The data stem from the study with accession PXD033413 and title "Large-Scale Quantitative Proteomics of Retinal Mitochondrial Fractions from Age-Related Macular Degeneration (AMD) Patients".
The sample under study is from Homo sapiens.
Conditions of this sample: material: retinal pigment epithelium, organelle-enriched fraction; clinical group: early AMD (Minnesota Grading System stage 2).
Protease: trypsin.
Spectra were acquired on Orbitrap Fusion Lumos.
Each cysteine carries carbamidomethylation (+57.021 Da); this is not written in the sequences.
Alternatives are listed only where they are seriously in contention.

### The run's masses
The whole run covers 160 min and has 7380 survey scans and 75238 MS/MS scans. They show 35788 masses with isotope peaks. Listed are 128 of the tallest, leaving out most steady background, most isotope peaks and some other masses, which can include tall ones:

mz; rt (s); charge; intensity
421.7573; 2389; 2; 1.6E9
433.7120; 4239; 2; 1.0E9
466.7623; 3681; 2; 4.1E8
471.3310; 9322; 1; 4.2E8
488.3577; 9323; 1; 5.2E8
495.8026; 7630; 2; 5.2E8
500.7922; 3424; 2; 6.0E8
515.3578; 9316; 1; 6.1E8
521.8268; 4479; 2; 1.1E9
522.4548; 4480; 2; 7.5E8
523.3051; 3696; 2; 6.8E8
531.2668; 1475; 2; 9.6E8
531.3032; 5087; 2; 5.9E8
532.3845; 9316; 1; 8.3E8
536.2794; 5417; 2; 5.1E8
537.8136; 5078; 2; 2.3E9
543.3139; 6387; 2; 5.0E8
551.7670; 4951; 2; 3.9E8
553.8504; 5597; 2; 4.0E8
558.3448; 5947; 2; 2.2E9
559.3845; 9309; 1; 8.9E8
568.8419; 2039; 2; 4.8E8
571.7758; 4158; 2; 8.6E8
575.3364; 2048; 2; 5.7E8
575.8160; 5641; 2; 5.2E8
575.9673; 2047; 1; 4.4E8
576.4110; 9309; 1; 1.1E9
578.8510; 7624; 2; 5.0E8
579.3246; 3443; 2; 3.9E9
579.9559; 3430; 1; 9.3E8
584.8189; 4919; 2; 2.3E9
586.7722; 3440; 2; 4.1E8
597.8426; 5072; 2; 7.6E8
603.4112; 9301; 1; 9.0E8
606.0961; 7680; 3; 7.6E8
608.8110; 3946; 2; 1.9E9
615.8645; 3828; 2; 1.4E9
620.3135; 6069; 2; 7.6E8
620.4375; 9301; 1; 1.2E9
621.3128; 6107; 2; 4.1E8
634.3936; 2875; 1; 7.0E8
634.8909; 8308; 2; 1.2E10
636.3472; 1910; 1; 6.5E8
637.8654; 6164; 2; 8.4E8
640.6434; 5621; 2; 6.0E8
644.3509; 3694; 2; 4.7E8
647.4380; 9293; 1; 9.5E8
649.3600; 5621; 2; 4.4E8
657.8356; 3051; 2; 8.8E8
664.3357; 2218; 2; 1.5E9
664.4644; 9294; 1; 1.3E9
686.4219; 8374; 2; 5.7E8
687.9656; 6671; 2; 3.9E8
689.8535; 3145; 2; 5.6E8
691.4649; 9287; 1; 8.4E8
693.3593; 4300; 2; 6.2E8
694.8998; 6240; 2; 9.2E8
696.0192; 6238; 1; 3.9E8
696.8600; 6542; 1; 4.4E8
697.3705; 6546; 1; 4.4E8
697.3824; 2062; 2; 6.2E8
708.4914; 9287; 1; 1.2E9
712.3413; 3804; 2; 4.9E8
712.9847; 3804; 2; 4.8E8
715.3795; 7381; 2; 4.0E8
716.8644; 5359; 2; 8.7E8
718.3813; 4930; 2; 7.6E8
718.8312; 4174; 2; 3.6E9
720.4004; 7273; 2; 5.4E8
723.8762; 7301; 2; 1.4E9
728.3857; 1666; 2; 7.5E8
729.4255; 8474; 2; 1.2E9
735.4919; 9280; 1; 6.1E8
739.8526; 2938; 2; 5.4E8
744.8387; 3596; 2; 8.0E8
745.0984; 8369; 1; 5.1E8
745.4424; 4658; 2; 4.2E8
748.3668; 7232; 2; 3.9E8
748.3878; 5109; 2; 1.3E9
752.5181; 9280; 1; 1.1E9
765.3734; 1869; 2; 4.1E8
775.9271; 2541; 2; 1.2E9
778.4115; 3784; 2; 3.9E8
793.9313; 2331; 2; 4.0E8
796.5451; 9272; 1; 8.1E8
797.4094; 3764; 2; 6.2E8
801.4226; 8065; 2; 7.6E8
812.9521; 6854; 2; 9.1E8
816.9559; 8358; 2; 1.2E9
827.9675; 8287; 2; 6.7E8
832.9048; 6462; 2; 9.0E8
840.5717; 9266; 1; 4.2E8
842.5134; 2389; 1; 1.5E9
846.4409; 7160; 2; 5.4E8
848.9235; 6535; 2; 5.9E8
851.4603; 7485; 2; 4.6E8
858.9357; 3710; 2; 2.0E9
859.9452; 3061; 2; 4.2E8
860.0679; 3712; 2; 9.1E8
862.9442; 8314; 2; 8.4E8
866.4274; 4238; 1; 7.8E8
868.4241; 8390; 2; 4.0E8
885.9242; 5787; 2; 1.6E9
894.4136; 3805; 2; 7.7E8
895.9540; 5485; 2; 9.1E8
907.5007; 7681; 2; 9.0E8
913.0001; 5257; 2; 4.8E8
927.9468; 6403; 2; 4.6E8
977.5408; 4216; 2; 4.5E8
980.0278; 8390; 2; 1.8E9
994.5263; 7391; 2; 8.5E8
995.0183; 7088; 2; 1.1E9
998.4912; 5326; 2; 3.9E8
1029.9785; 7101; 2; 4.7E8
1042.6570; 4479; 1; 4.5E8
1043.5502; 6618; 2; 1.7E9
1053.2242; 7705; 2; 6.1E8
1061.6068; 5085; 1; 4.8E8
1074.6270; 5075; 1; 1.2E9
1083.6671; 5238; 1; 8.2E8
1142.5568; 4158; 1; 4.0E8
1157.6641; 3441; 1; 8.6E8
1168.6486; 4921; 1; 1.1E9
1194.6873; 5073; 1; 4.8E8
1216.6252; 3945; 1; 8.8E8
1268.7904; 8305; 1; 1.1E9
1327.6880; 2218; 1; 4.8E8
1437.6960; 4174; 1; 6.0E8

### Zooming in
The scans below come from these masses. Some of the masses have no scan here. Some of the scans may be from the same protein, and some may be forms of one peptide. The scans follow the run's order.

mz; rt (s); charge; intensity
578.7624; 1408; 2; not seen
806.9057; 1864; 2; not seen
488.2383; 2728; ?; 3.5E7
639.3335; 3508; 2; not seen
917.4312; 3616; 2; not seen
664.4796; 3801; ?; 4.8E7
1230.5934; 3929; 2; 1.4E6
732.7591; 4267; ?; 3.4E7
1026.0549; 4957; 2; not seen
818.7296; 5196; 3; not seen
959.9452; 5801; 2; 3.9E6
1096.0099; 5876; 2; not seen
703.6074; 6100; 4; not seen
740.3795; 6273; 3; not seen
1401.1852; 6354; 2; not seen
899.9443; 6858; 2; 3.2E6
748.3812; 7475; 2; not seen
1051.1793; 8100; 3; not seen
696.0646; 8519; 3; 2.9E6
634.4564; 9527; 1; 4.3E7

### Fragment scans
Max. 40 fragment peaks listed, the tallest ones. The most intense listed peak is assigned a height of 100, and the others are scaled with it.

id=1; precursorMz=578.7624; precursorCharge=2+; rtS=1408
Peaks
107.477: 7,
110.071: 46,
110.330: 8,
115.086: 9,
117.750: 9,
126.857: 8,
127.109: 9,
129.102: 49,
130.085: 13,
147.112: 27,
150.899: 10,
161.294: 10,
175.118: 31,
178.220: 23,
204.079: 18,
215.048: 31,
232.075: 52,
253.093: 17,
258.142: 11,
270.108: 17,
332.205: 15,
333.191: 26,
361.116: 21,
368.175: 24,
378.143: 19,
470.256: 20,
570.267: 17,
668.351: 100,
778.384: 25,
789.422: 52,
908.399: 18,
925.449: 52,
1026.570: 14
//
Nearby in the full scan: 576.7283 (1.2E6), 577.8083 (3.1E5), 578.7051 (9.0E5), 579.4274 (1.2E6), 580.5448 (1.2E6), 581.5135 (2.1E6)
Assignment: ACEQPTHWK (very high)
Assignments: y5 (668.351) | y7 (925.449) | b2 (232.075) | y1-H2O (129.102) | immonium H (110.071) | y1 (147.112) | y2 (333.191) | b3 (361.116) | y3 (470.256) | a2 (204.079) | y1-NH3 (130.085)

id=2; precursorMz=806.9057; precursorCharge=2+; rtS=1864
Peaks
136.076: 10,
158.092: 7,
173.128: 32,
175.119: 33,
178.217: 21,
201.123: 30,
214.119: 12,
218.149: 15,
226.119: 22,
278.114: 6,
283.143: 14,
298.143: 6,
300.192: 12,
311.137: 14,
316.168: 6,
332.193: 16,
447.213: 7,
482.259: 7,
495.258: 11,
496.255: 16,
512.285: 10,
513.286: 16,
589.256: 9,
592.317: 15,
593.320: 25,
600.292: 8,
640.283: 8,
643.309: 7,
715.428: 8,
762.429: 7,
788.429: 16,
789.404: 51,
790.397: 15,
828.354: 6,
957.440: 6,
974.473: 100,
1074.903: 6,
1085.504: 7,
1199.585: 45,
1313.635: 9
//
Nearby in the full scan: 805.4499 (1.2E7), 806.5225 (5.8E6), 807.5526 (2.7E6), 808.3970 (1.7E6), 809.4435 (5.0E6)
Assignment: SLVNPQPSNGHFSTK (high)
Assignments: y9 (974.473) | y11 (1199.585) | a2 (173.128) | b2 (201.123) | int(PQ) (226.119) | y7 (790.397) | int(VN) (214.119) | b3 (300.192) | y12 (1313.635) | y11²⁺ (600.292) | int(PSNGHF) (640.283) | y10-NH3 (1085.504) | y4 (482.259) | y9-NH3 (957.440)

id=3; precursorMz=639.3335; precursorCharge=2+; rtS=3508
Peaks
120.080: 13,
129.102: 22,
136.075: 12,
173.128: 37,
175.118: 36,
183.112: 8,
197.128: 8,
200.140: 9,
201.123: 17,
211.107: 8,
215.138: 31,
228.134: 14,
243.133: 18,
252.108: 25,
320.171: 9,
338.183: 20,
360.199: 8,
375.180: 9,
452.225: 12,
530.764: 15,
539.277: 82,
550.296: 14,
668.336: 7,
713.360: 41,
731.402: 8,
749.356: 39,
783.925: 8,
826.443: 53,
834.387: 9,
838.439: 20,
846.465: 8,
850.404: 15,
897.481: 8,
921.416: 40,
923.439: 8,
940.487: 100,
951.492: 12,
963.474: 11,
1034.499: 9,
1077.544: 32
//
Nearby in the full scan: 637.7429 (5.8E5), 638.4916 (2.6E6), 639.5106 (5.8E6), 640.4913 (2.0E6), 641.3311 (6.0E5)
Assignment: TVHNLYLFDR (very high)
Assignments: y7 (940.487) | y8²⁺ (539.277) | y6 (826.443) | y5 (713.360) | a2 (173.128) | y1 (175.118) | y8 (1077.544) | int(HN) (252.108) | b3 (338.183) | b2 (201.123) | y8-NH3²⁺ (530.764) | int(NL) (228.134) | y4 (550.296) | immonium F (120.080) | immonium Y (136.075) | b4 (452.225) | b3-H2O (320.171) | int(NL-CO) (200.140) | b2-H2O (183.112)

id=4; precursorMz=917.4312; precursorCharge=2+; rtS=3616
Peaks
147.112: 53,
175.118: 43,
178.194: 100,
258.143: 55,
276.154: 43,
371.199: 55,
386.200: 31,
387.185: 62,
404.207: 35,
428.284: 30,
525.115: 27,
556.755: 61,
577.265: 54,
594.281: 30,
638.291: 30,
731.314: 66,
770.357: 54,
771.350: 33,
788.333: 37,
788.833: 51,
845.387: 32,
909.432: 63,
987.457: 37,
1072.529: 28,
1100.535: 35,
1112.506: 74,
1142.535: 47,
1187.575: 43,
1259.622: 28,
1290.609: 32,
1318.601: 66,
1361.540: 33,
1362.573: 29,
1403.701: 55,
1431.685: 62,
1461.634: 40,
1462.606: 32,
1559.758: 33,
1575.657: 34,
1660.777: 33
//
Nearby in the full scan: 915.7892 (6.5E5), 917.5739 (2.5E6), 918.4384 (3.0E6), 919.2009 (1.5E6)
Assignment: none found

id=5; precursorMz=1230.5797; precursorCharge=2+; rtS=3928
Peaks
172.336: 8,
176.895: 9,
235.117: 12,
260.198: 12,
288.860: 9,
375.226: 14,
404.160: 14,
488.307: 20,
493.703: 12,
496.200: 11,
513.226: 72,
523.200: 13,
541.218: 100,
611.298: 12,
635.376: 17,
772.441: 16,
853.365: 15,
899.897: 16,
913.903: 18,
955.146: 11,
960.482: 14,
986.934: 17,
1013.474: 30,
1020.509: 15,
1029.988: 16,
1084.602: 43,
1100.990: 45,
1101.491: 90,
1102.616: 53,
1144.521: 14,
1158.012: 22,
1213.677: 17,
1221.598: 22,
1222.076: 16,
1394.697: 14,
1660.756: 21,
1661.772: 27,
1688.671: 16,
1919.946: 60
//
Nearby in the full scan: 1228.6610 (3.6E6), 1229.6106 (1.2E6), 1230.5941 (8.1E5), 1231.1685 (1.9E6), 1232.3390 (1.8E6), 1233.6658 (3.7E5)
Assignment: SGMQHPGSAGGVYETTQHFIDIK (high)
Assignments: b5 (541.218) | b21²⁺ M+1 (1101.491) | a5 (513.226) | y18 (1919.946) | b21²⁺ (1100.990) | precursor-H2O²⁺ (1221.598) | y4 (488.307) | b19²⁺ (986.934) | y5 (635.376) | y6 (772.441) | precursor-NH3²⁺ (1222.076) | b9 (853.365) | y19-NH3²⁺ (1020.509) | y18²⁺ (960.482) | b4 (404.160) | y11 (1394.697) | y3 (375.226) | b5-H2O (523.200) | y2 (260.198)

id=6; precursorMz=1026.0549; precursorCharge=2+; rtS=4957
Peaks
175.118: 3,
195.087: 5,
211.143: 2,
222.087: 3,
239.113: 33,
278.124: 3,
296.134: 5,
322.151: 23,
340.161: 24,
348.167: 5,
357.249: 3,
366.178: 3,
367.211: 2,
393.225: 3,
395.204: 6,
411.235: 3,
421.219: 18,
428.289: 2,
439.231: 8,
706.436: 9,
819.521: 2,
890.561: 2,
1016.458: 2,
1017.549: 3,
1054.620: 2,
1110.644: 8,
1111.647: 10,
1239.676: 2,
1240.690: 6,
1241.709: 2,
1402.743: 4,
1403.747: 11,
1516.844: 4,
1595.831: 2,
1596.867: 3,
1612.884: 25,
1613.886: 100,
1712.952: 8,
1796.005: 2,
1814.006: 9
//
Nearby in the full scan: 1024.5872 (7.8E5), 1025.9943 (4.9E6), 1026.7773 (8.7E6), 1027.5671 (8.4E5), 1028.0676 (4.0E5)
Assignment: THTVPIYEGYALPHAILR (very high)
Assignments: b2 (239.113) | y14 (1612.884) | b3 (340.161) | b3-H2O (322.151) | b4-H2O (421.219) | y10 M+1 (1111.647) | y6 (706.436) | y10 (1110.644) | b4 (439.231) | y12 (1402.743) | precursor-NH3²⁺ (1017.549) | a4 (411.235) | y1 (175.118) | y11 (1239.676) | y8 (890.561) | int(PI) (211.143) | y7 (819.521)

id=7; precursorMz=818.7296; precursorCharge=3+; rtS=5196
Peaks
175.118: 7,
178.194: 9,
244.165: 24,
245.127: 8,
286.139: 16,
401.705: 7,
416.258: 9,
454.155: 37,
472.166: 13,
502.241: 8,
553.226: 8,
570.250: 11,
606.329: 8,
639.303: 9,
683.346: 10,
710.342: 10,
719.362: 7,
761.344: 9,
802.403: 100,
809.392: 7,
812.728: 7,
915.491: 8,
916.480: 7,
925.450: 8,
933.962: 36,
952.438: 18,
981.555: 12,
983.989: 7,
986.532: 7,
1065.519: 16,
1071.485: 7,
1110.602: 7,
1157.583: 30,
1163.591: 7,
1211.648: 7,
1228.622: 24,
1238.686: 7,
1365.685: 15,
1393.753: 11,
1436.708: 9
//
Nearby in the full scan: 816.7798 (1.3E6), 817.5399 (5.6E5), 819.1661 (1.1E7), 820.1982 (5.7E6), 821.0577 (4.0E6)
Assignment: QSDGTVPFWAHAGNAIPSSDQIR (high)
Assignments: y7 (802.403) | y17²⁺ (933.962) | y11 (1157.583) | y12 (1228.622) | y13 (1365.685) | b5-NH3 (472.166) | b6-H2O (570.250) | y14-NH3²⁺ (710.342) | y13²⁺ (683.346) | y14 (1436.708) | y3 (416.258) | b15-H2O²⁺ (761.344) | int(PFWAH) (639.303) | int(PFWA) (502.241) | y8 (915.491) | y17-NH3²⁺ (925.450) | int(PF) (245.127) | y9 (986.532) | b10-H2O (1071.485) | y7²⁺ (401.705) | y1 (175.118) | precursor-H2O³⁺ (812.728)

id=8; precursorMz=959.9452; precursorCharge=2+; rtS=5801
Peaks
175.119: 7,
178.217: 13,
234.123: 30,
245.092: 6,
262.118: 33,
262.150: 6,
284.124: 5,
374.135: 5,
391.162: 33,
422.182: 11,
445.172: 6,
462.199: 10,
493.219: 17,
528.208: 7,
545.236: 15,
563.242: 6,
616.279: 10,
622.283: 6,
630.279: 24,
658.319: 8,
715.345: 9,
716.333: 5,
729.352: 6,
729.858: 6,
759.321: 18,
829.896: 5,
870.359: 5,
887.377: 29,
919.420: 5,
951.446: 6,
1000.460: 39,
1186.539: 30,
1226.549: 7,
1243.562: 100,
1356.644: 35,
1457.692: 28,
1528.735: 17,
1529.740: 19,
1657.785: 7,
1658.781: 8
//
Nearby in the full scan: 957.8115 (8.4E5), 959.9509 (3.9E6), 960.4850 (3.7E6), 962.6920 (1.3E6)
Assignment: NFEATLGWLQEHACSR (very high)
Assignments: y10 (1243.562) | y8 (1000.460) | y11 (1356.644) | b3 (391.162) | b2 (262.118) | a2 (234.123) | y9 (1186.539) | y7 (887.377) | y12 (1457.692) | y5 (630.279) | y13 M+1 (1529.740) | y6 (759.321) | y13 (1528.735) | y4 (493.219) | b5-H2O (545.236) | y3 (422.182) | b4 (462.199) | b7-H2O (715.345) | y14 M+1 (1658.781) | b6-H2O (658.319) | y14 (1657.785) | y10-NH3 (1226.549) | y1 (175.119) | y2 (262.150) | b5 (563.242) | b4-NH3 (445.172) | y10²⁺ (622.283) | y12²⁺ M+1 (729.858) | b2-NH3 (245.092) | y12²⁺ (729.352) | b8 (919.420) | b3-NH3 (374.135) | b7-NH3 (716.333) | y7-NH3 (870.359)

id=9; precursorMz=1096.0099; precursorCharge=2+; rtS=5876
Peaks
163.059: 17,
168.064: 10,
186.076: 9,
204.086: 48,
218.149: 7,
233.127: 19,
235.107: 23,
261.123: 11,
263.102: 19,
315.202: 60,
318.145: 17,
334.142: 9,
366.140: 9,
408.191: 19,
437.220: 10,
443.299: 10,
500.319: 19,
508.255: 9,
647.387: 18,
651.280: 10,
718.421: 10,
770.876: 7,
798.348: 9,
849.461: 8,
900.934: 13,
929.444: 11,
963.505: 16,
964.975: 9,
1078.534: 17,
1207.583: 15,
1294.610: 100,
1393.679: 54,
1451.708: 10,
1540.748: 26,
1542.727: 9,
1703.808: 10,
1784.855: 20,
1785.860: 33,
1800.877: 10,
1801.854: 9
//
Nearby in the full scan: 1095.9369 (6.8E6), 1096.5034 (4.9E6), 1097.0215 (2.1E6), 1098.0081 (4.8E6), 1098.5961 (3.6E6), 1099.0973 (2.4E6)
Assignment: DFAGPYFVSEDNMAFGKPAK (very high)
Assignments: y12 (1294.610) | y3 (315.202) | y13 (1393.679) | y14 (1540.748) | a2 (235.107) | int(PYF) (408.191) | int(PY-CO) (233.127) | b2 (263.102) | y5 (500.319) | y6 (647.387) | y10 (1078.534) | int(GPY) (318.145) | y9 (963.505) | y11 (1207.583) | y16²⁺ (900.934) | int(PY) (261.123) | y17²⁺ (929.444) | y4 (443.299) | y7 (718.421) | b6 (651.280) | y15 (1703.808) | y16 (1800.877) | b3 (334.142) | b7 (798.348) | y18²⁺ (964.975) | y8 (849.461) | y2 (218.149) | y14²⁺ (770.876)

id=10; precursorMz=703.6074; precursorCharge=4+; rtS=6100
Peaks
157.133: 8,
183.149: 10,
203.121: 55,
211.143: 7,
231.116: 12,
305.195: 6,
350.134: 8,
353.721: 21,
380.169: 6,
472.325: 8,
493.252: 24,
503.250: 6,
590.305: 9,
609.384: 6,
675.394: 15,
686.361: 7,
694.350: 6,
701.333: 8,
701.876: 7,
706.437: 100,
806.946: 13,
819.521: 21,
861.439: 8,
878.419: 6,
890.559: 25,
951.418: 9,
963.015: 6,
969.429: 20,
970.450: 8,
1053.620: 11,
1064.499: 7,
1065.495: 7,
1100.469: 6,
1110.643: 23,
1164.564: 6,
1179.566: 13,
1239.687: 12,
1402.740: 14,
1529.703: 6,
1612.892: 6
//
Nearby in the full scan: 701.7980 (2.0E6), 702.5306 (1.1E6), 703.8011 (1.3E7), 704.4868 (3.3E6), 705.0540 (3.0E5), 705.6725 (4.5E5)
Against scan 6, this peptide measures about 760.31 Da heavier. Recurring here: scan 6's y6, y7, y8, y10, y11, y12 and y14. Shifted by that mass: scan 6's b3 to 1100.469 (b11 here).
Assignment: VMDSGDGVTHTVPIYEGYALPHAILR (high)
Assignments: y6 (706.437) | a2 (203.121) | y8 (890.559) | y10 (1110.643) | y6²⁺ (353.721) | y7 (819.521) | y12 (1402.740) | y14²⁺ (806.946) | y11 (1239.687) | b2 (231.116) | y9 (1053.620) | int(PI-CO) (183.149) | int(YEG) (350.134) | y4 (472.325) | int(PI) (211.143) | y12²⁺ (701.876) | b11 (1100.469) | y5²⁺ (305.195) | int(PIYE) (503.250) | y5 (609.384) | y14 (1612.892)

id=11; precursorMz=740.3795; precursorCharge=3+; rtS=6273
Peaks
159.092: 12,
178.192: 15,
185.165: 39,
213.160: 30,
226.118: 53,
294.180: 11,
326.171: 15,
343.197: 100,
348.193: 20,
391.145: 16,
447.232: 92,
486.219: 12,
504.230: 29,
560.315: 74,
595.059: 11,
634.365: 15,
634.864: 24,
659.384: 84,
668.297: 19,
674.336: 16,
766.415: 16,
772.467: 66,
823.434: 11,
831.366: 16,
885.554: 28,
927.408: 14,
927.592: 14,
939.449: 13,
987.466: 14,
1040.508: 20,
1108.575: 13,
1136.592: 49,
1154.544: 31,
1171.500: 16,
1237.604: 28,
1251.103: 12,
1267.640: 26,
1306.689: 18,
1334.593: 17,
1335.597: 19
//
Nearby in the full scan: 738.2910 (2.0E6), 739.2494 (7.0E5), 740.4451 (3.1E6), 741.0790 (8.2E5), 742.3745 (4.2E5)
Assignment: TSSDLPSPQGSNYLIVLGSQR (very high)
Assignments: y4 (447.232) | y6 (659.384) | y5 (560.315) | y7 (772.467) | int(PQ) (226.118) | int(IV-CO) (185.165) | int(IV) (213.160) | b5 (504.230) | y8 (885.554) | b13 M+1 (1335.597) | b13 (1334.593) | b4 (391.145) | y14²⁺ (766.415) | int(DLP) (326.171) | b5-H2O (486.219)

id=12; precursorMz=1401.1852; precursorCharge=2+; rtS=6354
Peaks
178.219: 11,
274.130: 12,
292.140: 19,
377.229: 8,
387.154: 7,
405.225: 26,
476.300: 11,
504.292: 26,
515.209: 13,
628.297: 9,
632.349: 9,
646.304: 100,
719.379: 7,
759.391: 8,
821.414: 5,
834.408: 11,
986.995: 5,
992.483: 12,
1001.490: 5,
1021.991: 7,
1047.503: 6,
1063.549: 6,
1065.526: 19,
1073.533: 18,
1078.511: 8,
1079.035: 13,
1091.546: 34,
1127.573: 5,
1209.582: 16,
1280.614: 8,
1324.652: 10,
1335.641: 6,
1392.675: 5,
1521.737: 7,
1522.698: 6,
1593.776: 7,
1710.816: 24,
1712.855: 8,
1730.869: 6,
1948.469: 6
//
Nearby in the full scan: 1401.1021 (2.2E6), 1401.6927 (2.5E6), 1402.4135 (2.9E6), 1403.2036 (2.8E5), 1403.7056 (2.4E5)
Assignment: GPHLVQSDGTVPFWAHAGNAIPSSDQI (very high)
Assignments: y6 (646.304) | b11 (1091.546) | b4 (405.225) | b5 (504.292) | y16 (1710.816) | b3 (292.140) | b11-H2O (1073.533) | y12 (1209.582) | int(PSSDQ) (515.209) | b3-H2O (274.130) | b10 (992.483) | b8 (834.408) | a5 (476.300) | b6 (632.349) | y6-H2O (628.297) | a4 (377.229) | y7 (759.391) | y13 (1280.614) | b20²⁺ (1021.991) | b7 (719.379) | b14 (1521.737) | a11 (1063.549) | b26²⁺ (1335.641) | y10 (1001.490) | precursor-NH3²⁺ (1392.675)

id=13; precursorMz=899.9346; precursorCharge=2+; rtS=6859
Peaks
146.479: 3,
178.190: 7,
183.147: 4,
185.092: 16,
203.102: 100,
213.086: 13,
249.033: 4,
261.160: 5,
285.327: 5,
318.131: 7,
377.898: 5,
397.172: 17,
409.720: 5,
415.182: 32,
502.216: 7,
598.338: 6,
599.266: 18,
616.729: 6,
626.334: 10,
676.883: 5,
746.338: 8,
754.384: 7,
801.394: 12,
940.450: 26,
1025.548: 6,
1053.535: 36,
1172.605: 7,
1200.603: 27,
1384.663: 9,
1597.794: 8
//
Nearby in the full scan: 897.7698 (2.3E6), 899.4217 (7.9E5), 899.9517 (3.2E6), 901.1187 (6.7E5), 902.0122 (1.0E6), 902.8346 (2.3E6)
Assignment: FLLDHQGELFPSPDPS (very high)
Assignments: y2 (203.102) | b9 (1053.535) | y4 (415.182) | b10 (1200.603) | b8 (940.450) | y6 (599.266) | y4-H2O (397.172) | y2-H2O (185.092) | int(PD) (213.086) | b5 (626.334) | y7 (746.338) | y3 (318.131) | b6 (754.384) | a10 (1172.605) | y5 (502.216) | a5 (598.338) | b2 (261.160)

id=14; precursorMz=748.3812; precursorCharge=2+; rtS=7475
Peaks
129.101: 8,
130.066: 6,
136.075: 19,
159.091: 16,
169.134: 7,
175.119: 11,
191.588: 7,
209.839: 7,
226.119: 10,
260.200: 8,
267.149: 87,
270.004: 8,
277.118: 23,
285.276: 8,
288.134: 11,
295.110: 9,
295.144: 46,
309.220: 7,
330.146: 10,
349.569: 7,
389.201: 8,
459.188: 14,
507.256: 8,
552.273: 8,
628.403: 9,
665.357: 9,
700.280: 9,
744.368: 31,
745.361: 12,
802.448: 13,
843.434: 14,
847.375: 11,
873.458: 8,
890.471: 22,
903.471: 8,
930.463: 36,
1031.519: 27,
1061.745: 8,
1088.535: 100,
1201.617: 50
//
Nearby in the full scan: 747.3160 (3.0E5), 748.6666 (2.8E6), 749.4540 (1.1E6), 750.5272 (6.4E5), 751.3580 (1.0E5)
Assignment: FFIGTSVSTFSFR (very high)
Assignments: y10 (1088.535) | a2 (267.149) | y11 (1201.617) | b2 (295.144) | y8 (930.463) | y6 (744.368) | y9 (1031.519) | y7 (843.434) | y1 (175.119) | y9-H2O²⁺ (507.256)

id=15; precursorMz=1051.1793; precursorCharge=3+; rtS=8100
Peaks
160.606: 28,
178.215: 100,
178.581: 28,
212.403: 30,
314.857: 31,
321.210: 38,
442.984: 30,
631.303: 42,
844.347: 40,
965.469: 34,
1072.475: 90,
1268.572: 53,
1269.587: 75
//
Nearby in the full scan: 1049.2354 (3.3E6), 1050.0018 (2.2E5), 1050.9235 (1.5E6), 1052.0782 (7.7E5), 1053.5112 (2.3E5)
Assignment: DRAEWADIDPVPQNDGPNPVVQIIYSDK (low)
Assignments: b9 (1072.475) | b11 (1268.572) | b7 (844.347)

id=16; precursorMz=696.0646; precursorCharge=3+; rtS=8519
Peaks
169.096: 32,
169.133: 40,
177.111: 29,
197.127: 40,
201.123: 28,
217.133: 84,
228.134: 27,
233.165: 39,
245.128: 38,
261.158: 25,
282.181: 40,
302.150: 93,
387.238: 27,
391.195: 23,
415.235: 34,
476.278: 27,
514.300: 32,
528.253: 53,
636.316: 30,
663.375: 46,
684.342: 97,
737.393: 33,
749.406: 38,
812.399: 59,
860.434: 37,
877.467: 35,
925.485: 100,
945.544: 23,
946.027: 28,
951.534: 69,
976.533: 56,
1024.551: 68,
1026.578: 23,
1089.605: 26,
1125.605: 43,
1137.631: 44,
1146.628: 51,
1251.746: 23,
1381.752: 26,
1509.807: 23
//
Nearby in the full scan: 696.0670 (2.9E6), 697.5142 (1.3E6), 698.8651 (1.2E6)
Assignment: VPPAIVQMLLVLQGVHESR (very high)
Assignments: y8 (925.485) | y6 (684.342) | y9 (1024.551) | y7 (812.399) | y4 (528.253) | y10 (1137.631) | int(PAI) (282.181) | a2 (169.133) | b2 (197.127) | y2-NH3 (245.128) | y12 (1381.752) | y13 (1509.807) | y17²⁺ (945.544) | y3 (391.195)

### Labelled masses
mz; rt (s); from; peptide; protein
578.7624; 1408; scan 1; ACEQPTHWK; POFUT2
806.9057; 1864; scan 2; SLVNPQPSNGHFSTK; LARS1
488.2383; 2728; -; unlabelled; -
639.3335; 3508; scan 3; TVHNLYLFDR; TRAPPC1
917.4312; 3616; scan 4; unlabelled; -
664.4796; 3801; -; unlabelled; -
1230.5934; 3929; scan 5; SGMQHPGSAGGVYETTQHFIDIK; LMAN1
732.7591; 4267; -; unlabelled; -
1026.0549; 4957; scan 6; THTVPIYEGYALPHAILR; ACTB (or a close relative)
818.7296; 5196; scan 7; QSDGTVPFWAHAGNAIPSSDQIR; LMAN1
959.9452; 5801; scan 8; NFEATLGWLQEHACSR; LARS1
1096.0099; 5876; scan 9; DFAGPYFVSEDNMAFGKPAK; TMEM222
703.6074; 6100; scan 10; VMDSGDGVTHTVPIYEGYALPHAILR; ACTB (or a close relative)
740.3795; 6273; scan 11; TSSDLPSPQGSNYLIVLGSQR; PDXK
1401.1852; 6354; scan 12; GPHLVQSDGTVPFWAHAGNAIPSSDQI; LMAN1
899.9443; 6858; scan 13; FLLDHQGELFPSPDPS; ARHGAP1
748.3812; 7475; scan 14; FFIGTSVSTFSFR; POFUT2
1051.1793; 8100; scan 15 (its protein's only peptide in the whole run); DRAEWADIDPVPQNDGPNPVVQIIYSDK (uncertain); FNTA, if the peptide is right (rests on one peptide)
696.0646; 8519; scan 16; VPPAIVQMLLVLQGVHESR; PRR5
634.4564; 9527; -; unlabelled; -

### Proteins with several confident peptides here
- Scans 1 and 14: 2 peptides of GDP-fucose protein O-fucosyltransferase 2 (POFUT2, Q9Y2G5). These scans cover residues 380-392 and 418-426 of its 429 residues.
- Scans 2 and 8: 2 peptides of Leucine--tRNA ligase, cytoplasmic (LARS1, Q9P2J5). These scans cover residues 560-575 and 1070-1084 of its 1176 residues.
- Scans 5, 7 and 12: 3 peptides of Protein ERGIC-53 (LMAN1, P49257). These scans cover residues 54-81 and 418-440 of its 510 residues.
- Scans 6 and 10: 2 peptides of Actin, cytoplasmic 1 (ACTB, P60709). These scans cover residues 152-177 of its 375 residues. Each could also come from a close relative.